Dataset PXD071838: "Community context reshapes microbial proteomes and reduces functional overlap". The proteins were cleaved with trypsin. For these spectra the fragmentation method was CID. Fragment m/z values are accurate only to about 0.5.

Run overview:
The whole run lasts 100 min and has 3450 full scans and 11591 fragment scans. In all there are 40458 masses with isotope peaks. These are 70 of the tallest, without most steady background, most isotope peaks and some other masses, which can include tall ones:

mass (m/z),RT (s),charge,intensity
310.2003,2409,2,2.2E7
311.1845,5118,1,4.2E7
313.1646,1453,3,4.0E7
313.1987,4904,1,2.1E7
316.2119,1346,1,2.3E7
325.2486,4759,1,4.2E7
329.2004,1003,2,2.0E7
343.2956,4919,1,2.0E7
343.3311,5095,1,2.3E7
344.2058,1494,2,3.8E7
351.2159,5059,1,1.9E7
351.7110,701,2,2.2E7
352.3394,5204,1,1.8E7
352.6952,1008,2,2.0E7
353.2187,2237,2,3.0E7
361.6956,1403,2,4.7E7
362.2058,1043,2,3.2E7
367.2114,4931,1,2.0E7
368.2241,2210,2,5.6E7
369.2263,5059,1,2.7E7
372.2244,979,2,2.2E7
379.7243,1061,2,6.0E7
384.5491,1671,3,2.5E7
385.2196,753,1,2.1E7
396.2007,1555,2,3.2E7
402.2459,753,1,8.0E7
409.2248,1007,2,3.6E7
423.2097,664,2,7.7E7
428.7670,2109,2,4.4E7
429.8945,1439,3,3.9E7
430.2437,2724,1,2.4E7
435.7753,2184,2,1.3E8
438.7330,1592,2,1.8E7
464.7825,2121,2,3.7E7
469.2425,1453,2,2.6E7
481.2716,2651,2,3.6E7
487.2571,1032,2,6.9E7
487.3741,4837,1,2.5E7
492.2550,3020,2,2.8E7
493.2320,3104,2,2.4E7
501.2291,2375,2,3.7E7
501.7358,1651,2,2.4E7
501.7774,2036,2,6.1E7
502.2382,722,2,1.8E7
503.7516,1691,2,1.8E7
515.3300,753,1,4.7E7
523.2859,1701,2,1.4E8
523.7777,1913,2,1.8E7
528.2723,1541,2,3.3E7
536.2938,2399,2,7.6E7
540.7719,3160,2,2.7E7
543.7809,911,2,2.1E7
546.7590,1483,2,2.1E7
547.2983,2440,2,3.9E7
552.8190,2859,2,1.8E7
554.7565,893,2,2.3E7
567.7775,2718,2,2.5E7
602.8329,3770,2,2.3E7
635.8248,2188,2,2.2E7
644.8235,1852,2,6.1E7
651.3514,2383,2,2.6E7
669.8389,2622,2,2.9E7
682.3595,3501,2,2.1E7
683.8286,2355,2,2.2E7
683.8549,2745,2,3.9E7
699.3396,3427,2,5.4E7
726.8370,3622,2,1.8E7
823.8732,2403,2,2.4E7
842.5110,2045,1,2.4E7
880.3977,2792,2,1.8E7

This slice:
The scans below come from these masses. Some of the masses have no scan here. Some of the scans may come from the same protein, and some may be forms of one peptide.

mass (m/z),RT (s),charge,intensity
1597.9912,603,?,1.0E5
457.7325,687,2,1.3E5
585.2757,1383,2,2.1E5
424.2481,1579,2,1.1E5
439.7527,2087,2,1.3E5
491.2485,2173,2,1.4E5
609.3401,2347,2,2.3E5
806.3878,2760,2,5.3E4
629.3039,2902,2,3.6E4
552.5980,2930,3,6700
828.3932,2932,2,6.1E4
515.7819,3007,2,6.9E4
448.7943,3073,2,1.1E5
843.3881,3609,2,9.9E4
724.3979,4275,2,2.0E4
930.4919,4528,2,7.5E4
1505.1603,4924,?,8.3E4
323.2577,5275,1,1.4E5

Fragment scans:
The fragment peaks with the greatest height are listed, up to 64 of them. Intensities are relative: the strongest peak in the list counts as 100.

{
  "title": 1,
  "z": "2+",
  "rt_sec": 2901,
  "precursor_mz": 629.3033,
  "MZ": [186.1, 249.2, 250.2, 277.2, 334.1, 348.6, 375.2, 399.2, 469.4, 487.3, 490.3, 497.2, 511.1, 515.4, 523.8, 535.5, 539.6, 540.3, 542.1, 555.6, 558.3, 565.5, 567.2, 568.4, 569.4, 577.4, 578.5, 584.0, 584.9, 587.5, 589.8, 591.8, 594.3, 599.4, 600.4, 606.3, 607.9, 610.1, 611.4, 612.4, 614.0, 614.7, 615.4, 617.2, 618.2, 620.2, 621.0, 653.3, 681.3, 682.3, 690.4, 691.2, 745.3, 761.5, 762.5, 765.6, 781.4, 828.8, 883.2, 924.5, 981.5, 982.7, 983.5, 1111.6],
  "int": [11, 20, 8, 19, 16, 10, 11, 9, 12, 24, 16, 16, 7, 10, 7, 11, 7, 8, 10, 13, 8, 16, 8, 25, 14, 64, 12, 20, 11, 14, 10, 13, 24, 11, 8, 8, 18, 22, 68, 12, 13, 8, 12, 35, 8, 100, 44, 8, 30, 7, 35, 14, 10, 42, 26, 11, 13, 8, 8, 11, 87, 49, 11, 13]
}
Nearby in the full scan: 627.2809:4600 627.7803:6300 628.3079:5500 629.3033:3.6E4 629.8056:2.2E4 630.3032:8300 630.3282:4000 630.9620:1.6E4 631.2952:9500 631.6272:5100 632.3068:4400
Top hit: FEGYAISDVEK (99%)
From: Uncharacterized protein (SAMN02745229_03674, A0A1M6E648, Butyrivibrio fibrisolvens)
Assigned peaks: 375.2 [y3], 490.3 [y4], 577.4 [y5], 690.4 [y6], 761.5 [y7], 924.5 [y8], 981.5 [y9], 277.2 [b2], 334.1 [b3], 497.2 [b4], 568.4 [b5], 681.3 [b6], 1111.6 [b10], 249.2 [a2], 469.4 [a4], 620.2 [precursor-H2O^2], 578.5 [y5 M+1], 682.3 [b6 M+1], 691.2 [y6 M+1], 762.5 [y7 M+1], 982.7 [y9 M+1]

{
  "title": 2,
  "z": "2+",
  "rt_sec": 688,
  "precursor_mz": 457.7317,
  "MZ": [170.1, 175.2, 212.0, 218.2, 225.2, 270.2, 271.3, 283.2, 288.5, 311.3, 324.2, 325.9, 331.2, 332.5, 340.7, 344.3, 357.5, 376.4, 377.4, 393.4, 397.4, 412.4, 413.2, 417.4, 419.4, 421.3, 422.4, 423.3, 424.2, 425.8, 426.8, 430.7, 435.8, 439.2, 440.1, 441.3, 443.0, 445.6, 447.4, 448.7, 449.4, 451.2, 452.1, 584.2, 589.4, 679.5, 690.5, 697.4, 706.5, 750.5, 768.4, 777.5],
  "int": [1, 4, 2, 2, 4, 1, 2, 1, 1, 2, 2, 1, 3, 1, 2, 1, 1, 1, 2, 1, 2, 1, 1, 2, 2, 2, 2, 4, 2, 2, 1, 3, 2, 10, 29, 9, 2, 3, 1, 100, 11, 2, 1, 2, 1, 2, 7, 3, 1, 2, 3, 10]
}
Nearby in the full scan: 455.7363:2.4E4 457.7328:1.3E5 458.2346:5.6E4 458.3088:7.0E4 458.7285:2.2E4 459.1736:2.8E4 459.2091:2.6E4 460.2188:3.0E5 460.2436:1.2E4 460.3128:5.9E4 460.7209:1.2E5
Top hit: HSTEEIAK (99%)
From: Probable butyrate kinase (buk, A0A1M5ZRY7, Butyrivibrio fibrisolvens)
Assigned peaks: 218.2 [y2], 331.2 [y3], 690.5 [y6], 777.5 [y7], 225.2 [b2], 697.4 [b6], 768.4 [b7], 448.7 [precursor-H2O^2]

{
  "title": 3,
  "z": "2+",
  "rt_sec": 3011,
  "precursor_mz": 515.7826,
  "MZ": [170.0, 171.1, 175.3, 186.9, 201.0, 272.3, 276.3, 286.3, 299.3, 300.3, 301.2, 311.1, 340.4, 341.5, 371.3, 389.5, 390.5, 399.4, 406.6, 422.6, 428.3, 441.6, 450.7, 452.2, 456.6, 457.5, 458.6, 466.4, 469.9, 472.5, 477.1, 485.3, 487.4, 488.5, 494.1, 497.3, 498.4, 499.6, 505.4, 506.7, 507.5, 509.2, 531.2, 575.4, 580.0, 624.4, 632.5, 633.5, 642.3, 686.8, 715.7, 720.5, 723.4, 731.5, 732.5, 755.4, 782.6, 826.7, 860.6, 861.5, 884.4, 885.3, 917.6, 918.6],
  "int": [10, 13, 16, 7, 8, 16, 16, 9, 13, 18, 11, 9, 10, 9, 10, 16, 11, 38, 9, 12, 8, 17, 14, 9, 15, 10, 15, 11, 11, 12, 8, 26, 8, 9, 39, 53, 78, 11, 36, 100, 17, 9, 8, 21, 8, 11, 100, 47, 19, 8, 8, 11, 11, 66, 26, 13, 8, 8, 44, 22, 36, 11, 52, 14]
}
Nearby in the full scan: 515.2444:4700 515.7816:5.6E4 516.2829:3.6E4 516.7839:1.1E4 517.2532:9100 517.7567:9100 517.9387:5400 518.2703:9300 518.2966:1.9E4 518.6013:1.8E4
Top hit: IGEVGWIEK (99%)
From: Threonine dehydrogenase (SAMN02745229_01449, A0A1M5YFM8, Butyrivibrio fibrisolvens)
Assigned peaks: 276.3 [y2], 389.5 [y3], 575.4 [y4], 632.5 [y5], 731.5 [y6], 860.6 [y7], 917.6 [y8], 171.1 [b2], 300.3 [b3], 399.4 [b4], 642.3 [b6], 755.4 [b7], 884.4 [b8], 624.4 [b6-H2O], 272.3 [a3], 371.3 [y3-H2O or a4], 506.7 [precursor-H2O^2], 633.5 [y5 M+1], 732.5 [y6 M+1], 861.5 [y7 M+1], 885.3 [b8 M+1], 918.6 [y8 M+1]

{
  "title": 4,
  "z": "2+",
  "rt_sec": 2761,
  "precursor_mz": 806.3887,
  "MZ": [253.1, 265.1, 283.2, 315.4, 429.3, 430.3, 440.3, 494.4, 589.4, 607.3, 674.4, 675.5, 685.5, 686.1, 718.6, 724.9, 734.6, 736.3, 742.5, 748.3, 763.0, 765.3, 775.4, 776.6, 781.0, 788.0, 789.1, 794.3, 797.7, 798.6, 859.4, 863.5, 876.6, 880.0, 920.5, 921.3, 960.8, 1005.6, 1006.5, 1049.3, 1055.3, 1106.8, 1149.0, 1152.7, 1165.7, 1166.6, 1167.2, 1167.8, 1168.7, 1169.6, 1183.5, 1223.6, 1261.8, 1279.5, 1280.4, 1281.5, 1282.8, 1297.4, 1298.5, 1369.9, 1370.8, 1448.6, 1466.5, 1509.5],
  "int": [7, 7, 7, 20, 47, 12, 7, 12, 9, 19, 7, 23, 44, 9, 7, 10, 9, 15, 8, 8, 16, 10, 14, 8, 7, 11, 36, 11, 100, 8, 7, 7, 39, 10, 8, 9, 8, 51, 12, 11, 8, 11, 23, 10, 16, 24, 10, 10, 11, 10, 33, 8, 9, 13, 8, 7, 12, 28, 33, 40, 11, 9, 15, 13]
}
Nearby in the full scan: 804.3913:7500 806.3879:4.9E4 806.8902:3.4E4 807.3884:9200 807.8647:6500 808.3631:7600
Top hit: LESNYENSFVNPAK (99%)
From: Leucyl aminopeptidase (Aminopeptidase T) (SAMN02745229_00281, A0A1M5QEV9, Butyrivibrio fibrisolvens)
Assigned peaks: 315.4 [y3], 429.3 [y4], 675.5 [y6], 876.6 [y8], 1005.6 [y9], 1168.7 [y10], 1282.8 [y11], 1369.9 [y12], 685.5 [y12^2], 607.3 [b5], 736.3 [b6], 1183.5 [b10], 1297.4 [b11], 859.4 [y8-NH3], 589.4 [b5-H2O], 920.5 [b8-NH3], 1165.7 [b10-H2O], 1166.6 [b10-NH3], 1279.5 [b11-H2O], 1448.6 [b13-NH3], 797.7 [precursor-H2O^2], 430.3 [y4 M+1], 1006.5 [y9 M+1], 1169.6 [y10 M+1], 1280.4 [b11-H2O M+1], 1370.8 [y12 M+1]

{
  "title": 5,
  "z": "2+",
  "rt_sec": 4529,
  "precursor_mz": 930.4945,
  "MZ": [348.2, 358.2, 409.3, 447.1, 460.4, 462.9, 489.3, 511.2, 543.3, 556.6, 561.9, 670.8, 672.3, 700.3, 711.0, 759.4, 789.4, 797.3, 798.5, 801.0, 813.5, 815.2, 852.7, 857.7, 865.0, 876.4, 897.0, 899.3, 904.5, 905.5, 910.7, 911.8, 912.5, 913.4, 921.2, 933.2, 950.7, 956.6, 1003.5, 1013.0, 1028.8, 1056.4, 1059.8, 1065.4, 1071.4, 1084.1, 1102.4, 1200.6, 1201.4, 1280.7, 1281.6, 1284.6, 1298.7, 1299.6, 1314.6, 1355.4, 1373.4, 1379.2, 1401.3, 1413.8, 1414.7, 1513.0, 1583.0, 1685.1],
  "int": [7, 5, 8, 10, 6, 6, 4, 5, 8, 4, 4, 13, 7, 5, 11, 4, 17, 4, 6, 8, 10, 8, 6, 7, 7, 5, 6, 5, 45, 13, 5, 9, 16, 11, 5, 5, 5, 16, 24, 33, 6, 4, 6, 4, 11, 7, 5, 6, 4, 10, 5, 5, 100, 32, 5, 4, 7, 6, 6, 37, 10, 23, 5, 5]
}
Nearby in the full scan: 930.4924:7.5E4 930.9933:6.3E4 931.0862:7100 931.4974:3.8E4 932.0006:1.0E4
Top hit: AYIVDPVVVDELSDVAR (99%)
From: Probable butyrate kinase (buk, A0A1M5ZRY7, Butyrivibrio fibrisolvens)
Assigned peaks: 460.4 [y4], 789.4 [y7], 904.5 [y8], 1003.5 [y9], 1298.7 [y12], 1413.8 [y13], 1513.0 [y14], 813.5 [y15^2], 348.2 [b3], 447.1 [b4], 956.6 [b9], 1071.4 [b10], 1200.6 [b11], 1280.7 [y12-H2O], 905.5 [y8 M+1], 1201.4 [b11 M+1], 1281.6 [y12-H2O M+1], 1299.6 [y12 M+1], 1414.7 [y13 M+1]

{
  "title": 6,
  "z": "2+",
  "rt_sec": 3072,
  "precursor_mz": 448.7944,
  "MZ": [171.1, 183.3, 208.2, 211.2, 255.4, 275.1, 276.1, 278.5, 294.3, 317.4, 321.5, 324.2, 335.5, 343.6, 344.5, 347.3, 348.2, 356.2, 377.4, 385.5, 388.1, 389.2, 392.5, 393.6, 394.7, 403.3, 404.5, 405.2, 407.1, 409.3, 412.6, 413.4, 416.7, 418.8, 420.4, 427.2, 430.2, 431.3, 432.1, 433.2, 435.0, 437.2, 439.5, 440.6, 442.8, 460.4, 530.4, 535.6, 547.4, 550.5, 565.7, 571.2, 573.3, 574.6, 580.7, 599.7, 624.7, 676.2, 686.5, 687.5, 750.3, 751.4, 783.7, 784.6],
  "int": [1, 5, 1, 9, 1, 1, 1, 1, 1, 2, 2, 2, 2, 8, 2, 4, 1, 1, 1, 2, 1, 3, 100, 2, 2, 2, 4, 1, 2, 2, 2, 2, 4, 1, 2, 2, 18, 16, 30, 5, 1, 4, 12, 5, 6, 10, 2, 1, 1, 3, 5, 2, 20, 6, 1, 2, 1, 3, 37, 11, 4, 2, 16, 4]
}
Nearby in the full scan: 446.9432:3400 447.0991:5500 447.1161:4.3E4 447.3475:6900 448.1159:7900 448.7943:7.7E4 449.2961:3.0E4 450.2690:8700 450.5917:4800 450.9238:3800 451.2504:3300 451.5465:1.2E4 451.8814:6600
Top hit: LPILIAEK (99%)
From: Leucyl aminopeptidase (Aminopeptidase T) (SAMN02745229_00281, A0A1M5QEV9, Butyrivibrio fibrisolvens)
Assigned peaks: 347.3 [y3], 460.4 [y4], 573.3 [y5], 686.5 [y6], 783.7 [y7], 392.5 [y7^2], 211.2 [b2], 324.2 [b3], 437.2 [b4], 550.5 [b5], 183.3 [a2], 439.5 [precursor-H2O^2], 687.5 [y6 M+1], 784.6 [y7 M+1]

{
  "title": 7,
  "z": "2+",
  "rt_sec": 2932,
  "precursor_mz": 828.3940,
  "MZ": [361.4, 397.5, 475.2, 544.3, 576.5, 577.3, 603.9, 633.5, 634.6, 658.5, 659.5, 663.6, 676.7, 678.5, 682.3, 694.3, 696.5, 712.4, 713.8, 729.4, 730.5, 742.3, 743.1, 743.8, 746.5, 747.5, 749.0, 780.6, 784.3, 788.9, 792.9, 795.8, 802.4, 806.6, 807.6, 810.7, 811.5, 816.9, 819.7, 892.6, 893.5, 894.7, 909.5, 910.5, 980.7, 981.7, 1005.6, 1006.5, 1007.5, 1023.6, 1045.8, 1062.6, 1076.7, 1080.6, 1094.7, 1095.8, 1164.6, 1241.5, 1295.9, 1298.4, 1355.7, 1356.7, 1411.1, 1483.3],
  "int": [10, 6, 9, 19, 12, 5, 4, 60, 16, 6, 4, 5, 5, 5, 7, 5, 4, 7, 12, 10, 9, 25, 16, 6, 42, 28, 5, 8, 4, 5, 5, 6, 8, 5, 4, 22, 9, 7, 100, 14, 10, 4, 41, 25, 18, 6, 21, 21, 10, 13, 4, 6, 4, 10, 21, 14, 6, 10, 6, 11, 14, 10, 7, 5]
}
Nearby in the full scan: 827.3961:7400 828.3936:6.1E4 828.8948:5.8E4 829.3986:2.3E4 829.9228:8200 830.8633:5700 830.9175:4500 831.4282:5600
Top hit: ATGAGGFNAYLGTNDAR (99%)
From: Probable butyrate kinase (buk, A0A1M5ZRY7, Butyrivibrio fibrisolvens)
Assigned peaks: 361.4 [y3], 475.2 [y4], 576.5 [y5], 633.5 [y6], 746.5 [y7], 909.5 [y8], 980.7 [y9], 1094.7 [y10], 1241.5 [y11], 1355.7 [y13], 678.5 [y13^2], 713.8 [y14^2], 742.3 [y15^2], 792.9 [y16^2], 1023.6 [b11], 1080.6 [b12], 1295.9 [b14], 1076.7 [y10-H2O], 544.3 [b7-H2O], 658.5 [b8-H2O], 1005.6 [b11-H2O], 1006.5 [b11-NH3], 1062.6 [b12-H2O], 1164.6 [b13-NH3], 729.4 [b9-H2O or y7-NH3], 892.6 [b10-H2O or y8-NH3], 819.7 [precursor-H2O^2], 577.3 [y5 M+1], 634.6 [y6 M+1], 981.7 [y9 M+1], 1007.5 [b11-NH3 M+1], 1095.8 [y10 M+1], 1356.7 [y13 M+1]

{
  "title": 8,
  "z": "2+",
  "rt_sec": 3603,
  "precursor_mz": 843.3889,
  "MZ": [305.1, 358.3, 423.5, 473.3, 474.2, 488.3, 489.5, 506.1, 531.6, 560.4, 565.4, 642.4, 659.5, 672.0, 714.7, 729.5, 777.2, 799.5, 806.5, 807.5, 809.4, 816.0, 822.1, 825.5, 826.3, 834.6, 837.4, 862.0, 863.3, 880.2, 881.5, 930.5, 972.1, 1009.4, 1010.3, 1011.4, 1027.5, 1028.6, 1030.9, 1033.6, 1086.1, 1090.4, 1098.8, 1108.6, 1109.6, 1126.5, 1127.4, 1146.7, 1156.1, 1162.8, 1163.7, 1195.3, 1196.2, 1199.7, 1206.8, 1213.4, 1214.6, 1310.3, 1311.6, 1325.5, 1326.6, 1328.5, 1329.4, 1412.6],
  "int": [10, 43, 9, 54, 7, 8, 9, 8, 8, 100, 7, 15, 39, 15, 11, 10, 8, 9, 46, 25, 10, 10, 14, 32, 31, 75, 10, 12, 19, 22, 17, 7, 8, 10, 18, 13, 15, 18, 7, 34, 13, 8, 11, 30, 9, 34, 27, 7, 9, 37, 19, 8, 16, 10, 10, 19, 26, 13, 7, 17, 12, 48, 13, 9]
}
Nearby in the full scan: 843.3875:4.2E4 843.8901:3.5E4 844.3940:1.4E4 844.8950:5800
Top hit: SDASYENLFVSDPNK (99%)
From: Uncharacterized protein (SAMN02745229_03674, A0A1M6E648, Butyrivibrio fibrisolvens)
Assigned peaks: 358.3 [y3], 473.3 [y4], 560.4 [y5], 659.5 [y6], 806.5 [y7], 1033.6 [y9], 1162.8 [y10], 1325.5 [y11], 1412.6 [y12], 880.2 [b8], 1027.5 [b9], 1126.5 [b10], 1213.4 [b11], 1328.5 [b12], 642.4 [y6-NH3], 506.1 [b5-H2O], 863.3 [b8-NH3], 1009.4 [b9-H2O], 1108.6 [b10-H2O], 1311.6 [b12-NH3], 834.6 [precursor-H2O^2], 474.2 [y4 M+1], 807.5 [y7 M+1], 1127.4 [b10 M+1], 1163.7 [y10 M+1], 1326.6 [y11 M+1], 1329.4 [b12 M+1]

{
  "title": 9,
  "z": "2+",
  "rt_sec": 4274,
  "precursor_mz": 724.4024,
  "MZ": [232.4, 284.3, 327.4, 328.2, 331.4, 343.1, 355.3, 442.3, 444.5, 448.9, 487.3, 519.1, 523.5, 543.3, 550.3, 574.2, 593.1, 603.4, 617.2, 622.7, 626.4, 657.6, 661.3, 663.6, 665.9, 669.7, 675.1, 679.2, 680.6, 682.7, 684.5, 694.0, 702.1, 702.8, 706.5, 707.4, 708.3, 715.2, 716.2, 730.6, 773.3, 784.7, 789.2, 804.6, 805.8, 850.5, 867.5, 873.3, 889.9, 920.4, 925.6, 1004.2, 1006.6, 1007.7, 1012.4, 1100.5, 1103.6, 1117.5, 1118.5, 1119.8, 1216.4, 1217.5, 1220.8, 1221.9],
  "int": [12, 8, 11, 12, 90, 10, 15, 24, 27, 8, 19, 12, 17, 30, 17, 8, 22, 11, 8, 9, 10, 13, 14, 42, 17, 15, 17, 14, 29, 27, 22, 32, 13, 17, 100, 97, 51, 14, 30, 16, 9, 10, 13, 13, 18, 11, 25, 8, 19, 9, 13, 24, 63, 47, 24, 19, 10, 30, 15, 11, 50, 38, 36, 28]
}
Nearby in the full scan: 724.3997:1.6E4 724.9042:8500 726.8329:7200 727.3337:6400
Top hit: NIDVTTFNVIVGR (99%)
From: Probable butyrate kinase (buk, A0A1M5ZRY7, Butyrivibrio fibrisolvens)
Assigned peaks: 232.4 [y2], 331.4 [y3], 444.5 [y4], 657.6 [y6], 804.6 [y7], 1006.6 [y9], 1220.8 [y11], 343.1 [b3], 442.3 [b4], 1117.5 [b10], 626.4 [b6-H2O], 1100.5 [b10-NH3], 543.3 [b5 or y5], 1007.7 [y9 M+1], 1118.5 [b10 M+1], 1221.9 [y11 M+1]

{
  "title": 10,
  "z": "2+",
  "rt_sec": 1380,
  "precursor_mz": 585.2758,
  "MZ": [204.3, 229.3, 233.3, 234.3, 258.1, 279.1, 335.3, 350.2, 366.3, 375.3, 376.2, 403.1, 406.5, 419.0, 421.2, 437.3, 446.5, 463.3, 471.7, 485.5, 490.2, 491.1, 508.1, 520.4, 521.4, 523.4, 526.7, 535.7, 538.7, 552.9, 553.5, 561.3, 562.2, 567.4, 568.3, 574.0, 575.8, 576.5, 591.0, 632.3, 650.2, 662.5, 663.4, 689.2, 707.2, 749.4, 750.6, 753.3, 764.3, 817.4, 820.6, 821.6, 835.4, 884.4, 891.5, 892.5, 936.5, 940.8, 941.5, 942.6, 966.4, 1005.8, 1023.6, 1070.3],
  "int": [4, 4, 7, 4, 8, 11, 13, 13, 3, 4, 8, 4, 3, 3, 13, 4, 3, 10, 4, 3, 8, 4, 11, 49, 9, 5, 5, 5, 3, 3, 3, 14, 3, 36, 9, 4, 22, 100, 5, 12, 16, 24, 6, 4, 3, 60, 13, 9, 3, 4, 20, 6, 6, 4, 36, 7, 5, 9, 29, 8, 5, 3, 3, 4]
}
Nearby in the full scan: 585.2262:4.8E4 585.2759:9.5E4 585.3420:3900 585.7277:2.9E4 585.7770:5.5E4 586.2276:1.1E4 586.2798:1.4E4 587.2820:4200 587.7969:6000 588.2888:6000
Top hit: YDAASAAGGATSK (99%)
From: Uncharacterized protein (SAMN02745229_03674, A0A1M6E648, Butyrivibrio fibrisolvens)
Assigned peaks: 335.3 [y3], 463.3 [y5], 520.4 [y6], 662.5 [y8], 749.4 [y9], 375.3 [y9^2], 820.6 [y10], 891.5 [y11], 279.1 [b2], 350.2 [b3], 421.2 [b4], 508.1 [b5], 650.2 [b7], 764.3 [b9], 835.4 [b10], 936.5 [b11], 1023.6 [b12], 490.2 [b5-H2O], 561.3 [b6-H2O], 632.3 [b7-H2O], 689.2 [b8-H2O], 817.4 [b10-H2O], 576.5 [precursor-H2O^2], 521.4 [y6 M+1], 562.2 [b6-H2O M+1], 663.4 [y8 M+1], 750.6 [y9 M+1], 821.6 [y10 M+1], 892.5 [y11 M+1]

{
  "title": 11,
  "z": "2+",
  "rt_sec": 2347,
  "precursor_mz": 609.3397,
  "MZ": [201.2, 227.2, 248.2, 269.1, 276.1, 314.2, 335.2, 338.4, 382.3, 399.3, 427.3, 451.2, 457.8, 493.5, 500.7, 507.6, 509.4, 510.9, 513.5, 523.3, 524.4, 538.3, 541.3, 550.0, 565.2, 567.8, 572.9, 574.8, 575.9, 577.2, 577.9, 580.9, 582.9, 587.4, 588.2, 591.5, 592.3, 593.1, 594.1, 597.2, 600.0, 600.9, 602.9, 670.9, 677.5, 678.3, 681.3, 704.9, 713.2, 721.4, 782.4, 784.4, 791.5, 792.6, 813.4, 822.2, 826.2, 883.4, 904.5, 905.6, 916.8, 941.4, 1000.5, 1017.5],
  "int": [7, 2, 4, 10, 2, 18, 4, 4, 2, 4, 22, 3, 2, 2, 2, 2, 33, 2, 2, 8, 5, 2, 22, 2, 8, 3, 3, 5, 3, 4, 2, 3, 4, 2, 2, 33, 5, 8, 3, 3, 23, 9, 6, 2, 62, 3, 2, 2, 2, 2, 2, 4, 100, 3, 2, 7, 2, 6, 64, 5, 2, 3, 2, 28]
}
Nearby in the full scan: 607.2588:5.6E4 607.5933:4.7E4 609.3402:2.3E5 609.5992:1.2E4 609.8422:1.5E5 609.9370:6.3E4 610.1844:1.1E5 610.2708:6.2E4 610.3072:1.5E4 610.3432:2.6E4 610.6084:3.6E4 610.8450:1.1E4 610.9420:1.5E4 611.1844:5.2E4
Top hit: SLIINPGSTSTK (99%)
From: Probable butyrate kinase (buk, A0A1M5ZRY7, Butyrivibrio fibrisolvens)
Assigned peaks: 248.2 [y2], 335.2 [y3], 523.3 [y5], 677.5 [y7], 791.5 [y8], 904.5 [y9], 1017.5 [y10], 509.4 [y10^2], 201.2 [b2], 314.2 [b3], 427.3 [b4], 541.3 [b5], 883.4 [b9], 399.3 [a4], 600.0 [precursor-H2O^2], 792.6 [y8 M+1], 905.6 [y9 M+1]

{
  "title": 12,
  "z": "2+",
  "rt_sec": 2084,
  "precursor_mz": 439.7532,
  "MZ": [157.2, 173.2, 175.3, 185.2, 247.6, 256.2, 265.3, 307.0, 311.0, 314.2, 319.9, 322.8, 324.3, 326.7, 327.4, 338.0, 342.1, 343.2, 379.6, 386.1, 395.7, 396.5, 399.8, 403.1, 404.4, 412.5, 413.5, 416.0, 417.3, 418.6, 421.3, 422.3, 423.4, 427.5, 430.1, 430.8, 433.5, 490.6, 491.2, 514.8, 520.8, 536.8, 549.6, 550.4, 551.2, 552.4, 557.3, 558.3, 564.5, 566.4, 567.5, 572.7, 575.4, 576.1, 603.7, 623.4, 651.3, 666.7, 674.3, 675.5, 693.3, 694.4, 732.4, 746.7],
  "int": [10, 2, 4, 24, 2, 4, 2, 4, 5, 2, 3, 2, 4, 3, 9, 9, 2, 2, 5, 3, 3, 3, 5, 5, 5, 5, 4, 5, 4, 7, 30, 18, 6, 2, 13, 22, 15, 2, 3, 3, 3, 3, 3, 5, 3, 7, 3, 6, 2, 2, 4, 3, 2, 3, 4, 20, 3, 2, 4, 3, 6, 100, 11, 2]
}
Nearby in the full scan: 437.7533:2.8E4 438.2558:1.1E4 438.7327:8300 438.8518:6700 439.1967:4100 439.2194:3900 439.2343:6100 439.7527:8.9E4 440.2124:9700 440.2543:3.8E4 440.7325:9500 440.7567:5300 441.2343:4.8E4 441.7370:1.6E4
Top hit: ALAAIYEK (99%)
From: Uncharacterized protein (SAMN02745229_03674, A0A1M6E648, Butyrivibrio fibrisolvens)
Assigned peaks: 552.4 [y4], 623.4 [y5], 694.4 [y6], 185.2 [b2], 256.2 [b3], 327.4 [b4], 732.4 [b7], 421.3 [y3-H2O], 157.2 [a2], 430.8 [precursor-H2O^2]

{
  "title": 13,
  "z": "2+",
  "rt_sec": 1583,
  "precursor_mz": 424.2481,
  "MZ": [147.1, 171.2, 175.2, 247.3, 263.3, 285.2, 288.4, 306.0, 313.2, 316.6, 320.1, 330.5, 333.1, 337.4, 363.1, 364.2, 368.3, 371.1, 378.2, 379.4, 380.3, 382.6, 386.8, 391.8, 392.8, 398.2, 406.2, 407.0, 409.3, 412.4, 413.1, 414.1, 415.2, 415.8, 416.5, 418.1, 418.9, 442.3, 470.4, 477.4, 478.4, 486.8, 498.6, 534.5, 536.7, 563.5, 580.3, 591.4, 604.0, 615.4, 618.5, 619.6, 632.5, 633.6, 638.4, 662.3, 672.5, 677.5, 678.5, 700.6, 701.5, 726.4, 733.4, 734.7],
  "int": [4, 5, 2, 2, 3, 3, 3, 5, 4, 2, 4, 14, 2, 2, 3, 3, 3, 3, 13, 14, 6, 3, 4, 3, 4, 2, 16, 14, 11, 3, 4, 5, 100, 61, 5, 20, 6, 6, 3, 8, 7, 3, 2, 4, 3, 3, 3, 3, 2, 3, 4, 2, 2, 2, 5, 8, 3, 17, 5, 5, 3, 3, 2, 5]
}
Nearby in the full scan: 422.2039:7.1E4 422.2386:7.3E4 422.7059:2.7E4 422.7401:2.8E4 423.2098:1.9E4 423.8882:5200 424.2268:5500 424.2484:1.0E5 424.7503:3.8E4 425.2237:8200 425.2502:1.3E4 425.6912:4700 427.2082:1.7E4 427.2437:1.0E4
Top hit: LGSLVSSGK (85%)
From: Threonine dehydrogenase (SAMN02745229_01449, A0A1M5YFM8, Butyrivibrio fibrisolvens)
Assigned peaks: 147.1 [y1], 378.2 [y4], 477.4 [y5], 677.5 [y7], 171.2 [b2], 470.4 [b5], 330.5 [y7-H2O^2], 415.2 [precursor-H2O^2], 678.5 [y7 M+1]

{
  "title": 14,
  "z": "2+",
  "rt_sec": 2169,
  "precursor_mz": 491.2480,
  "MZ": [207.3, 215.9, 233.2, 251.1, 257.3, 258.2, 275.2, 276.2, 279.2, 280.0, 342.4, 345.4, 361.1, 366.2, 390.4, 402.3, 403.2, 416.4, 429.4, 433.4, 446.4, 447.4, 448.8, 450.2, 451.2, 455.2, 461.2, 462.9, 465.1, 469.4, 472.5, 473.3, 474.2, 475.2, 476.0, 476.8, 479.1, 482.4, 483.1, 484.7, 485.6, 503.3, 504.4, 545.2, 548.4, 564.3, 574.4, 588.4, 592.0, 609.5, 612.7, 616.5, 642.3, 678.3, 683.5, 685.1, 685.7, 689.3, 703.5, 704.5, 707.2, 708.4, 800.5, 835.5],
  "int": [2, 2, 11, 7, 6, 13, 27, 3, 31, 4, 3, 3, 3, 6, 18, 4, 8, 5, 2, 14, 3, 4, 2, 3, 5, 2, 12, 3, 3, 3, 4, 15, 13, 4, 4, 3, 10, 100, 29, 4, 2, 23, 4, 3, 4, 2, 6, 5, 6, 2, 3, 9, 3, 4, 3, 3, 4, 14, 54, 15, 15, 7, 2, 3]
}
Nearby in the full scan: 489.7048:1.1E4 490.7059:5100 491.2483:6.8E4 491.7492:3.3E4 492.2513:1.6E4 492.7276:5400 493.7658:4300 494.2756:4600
Top hit: YDSIIDQK (99%)
From: Probable butyrate kinase (buk, A0A1M5ZRY7, Butyrivibrio fibrisolvens)
Assigned peaks: 275.2 [y2], 390.4 [y3], 503.3 [y4], 616.5 [y5], 703.5 [y6], 279.2 [b2], 366.2 [b3], 479.1 [b4], 707.2 [b6], 835.5 [b7], 257.3 [y2-H2O], 258.2 [y2-NH3], 800.5 [y7-H2O], 461.2 [b4-H2O], 574.4 [b5-H2O], 689.3 [b6-H2O], 251.1 [a2], 482.4 [precursor-H2O^2], 504.4 [y4 M+1], 704.5 [y6 M+1], 708.4 [b6 M+1]

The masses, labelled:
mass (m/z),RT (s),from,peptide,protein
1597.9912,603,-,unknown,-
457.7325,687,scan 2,HSTEEIAK,buk
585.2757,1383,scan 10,YDAASAAGGATSK,Uncharacterized protein (A0A1M6E648)
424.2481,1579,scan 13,LGSLVSSGK,Threonine dehydrogenase (A0A1M5YFM8)
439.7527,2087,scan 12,ALAAIYEK,Uncharacterized protein (A0A1M6E648)
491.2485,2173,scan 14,YDSIIDQK,buk
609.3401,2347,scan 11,SLIINPGSTSTK,buk
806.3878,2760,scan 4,LESNYENSFVNPAK,Leucyl aminopeptidase (Aminopeptidase T) (A0A1M5QEV9)
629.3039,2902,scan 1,FEGYAISDVEK,Uncharacterized protein (A0A1M6E648)
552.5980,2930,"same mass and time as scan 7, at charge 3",ATGAGGFNAYLGTNDAR,buk
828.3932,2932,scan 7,ATGAGGFNAYLGTNDAR,buk
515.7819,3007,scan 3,IGEVGWIEK,Threonine dehydrogenase (A0A1M5YFM8)
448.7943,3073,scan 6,LPILIAEK,Leucyl aminopeptidase (Aminopeptidase T) (A0A1M5QEV9)
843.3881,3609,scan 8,SDASYENLFVSDPNK,Uncharacterized protein (A0A1M6E648)
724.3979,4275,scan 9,NIDVTTFNVIVGR,buk
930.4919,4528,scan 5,AYIVDPVVVDELSDVAR,buk
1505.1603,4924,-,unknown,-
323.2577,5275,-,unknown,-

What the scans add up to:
- Scans 1, 8, 10 and 12: 4 peptides of Uncharacterized protein (SAMN02745229_03674, A0A1M6E648, Butyrivibrio fibrisolvens). These scans cover residues 14-26, 126-133, 280-290 and 493-507 of its 971 residues.
- Scans 2, 5, 7, 9, 11 and 14: 6 peptides of Probable butyrate kinase (buk, A0A1M5ZRY7, Butyrivibrio fibrisolvens). These scans cover residues 5-16, 33-48, 63-75, 125-141 and 242-258 of its 355 residues.
- Scans 3 and 13: 2 peptides of Threonine dehydrogenase (SAMN02745229_01449, A0A1M5YFM8, Butyrivibrio fibrisolvens). These scans cover residues 9-17 and 305-313 of its 355 residues.
- Scans 4 and 6: 2 peptides of Leucyl aminopeptidase (Aminopeptidase T) (SAMN02745229_00281, A0A1M5QEV9, Butyrivibrio fibrisolvens). These scans cover residues 76-89 and 561-568 of its 666 residues.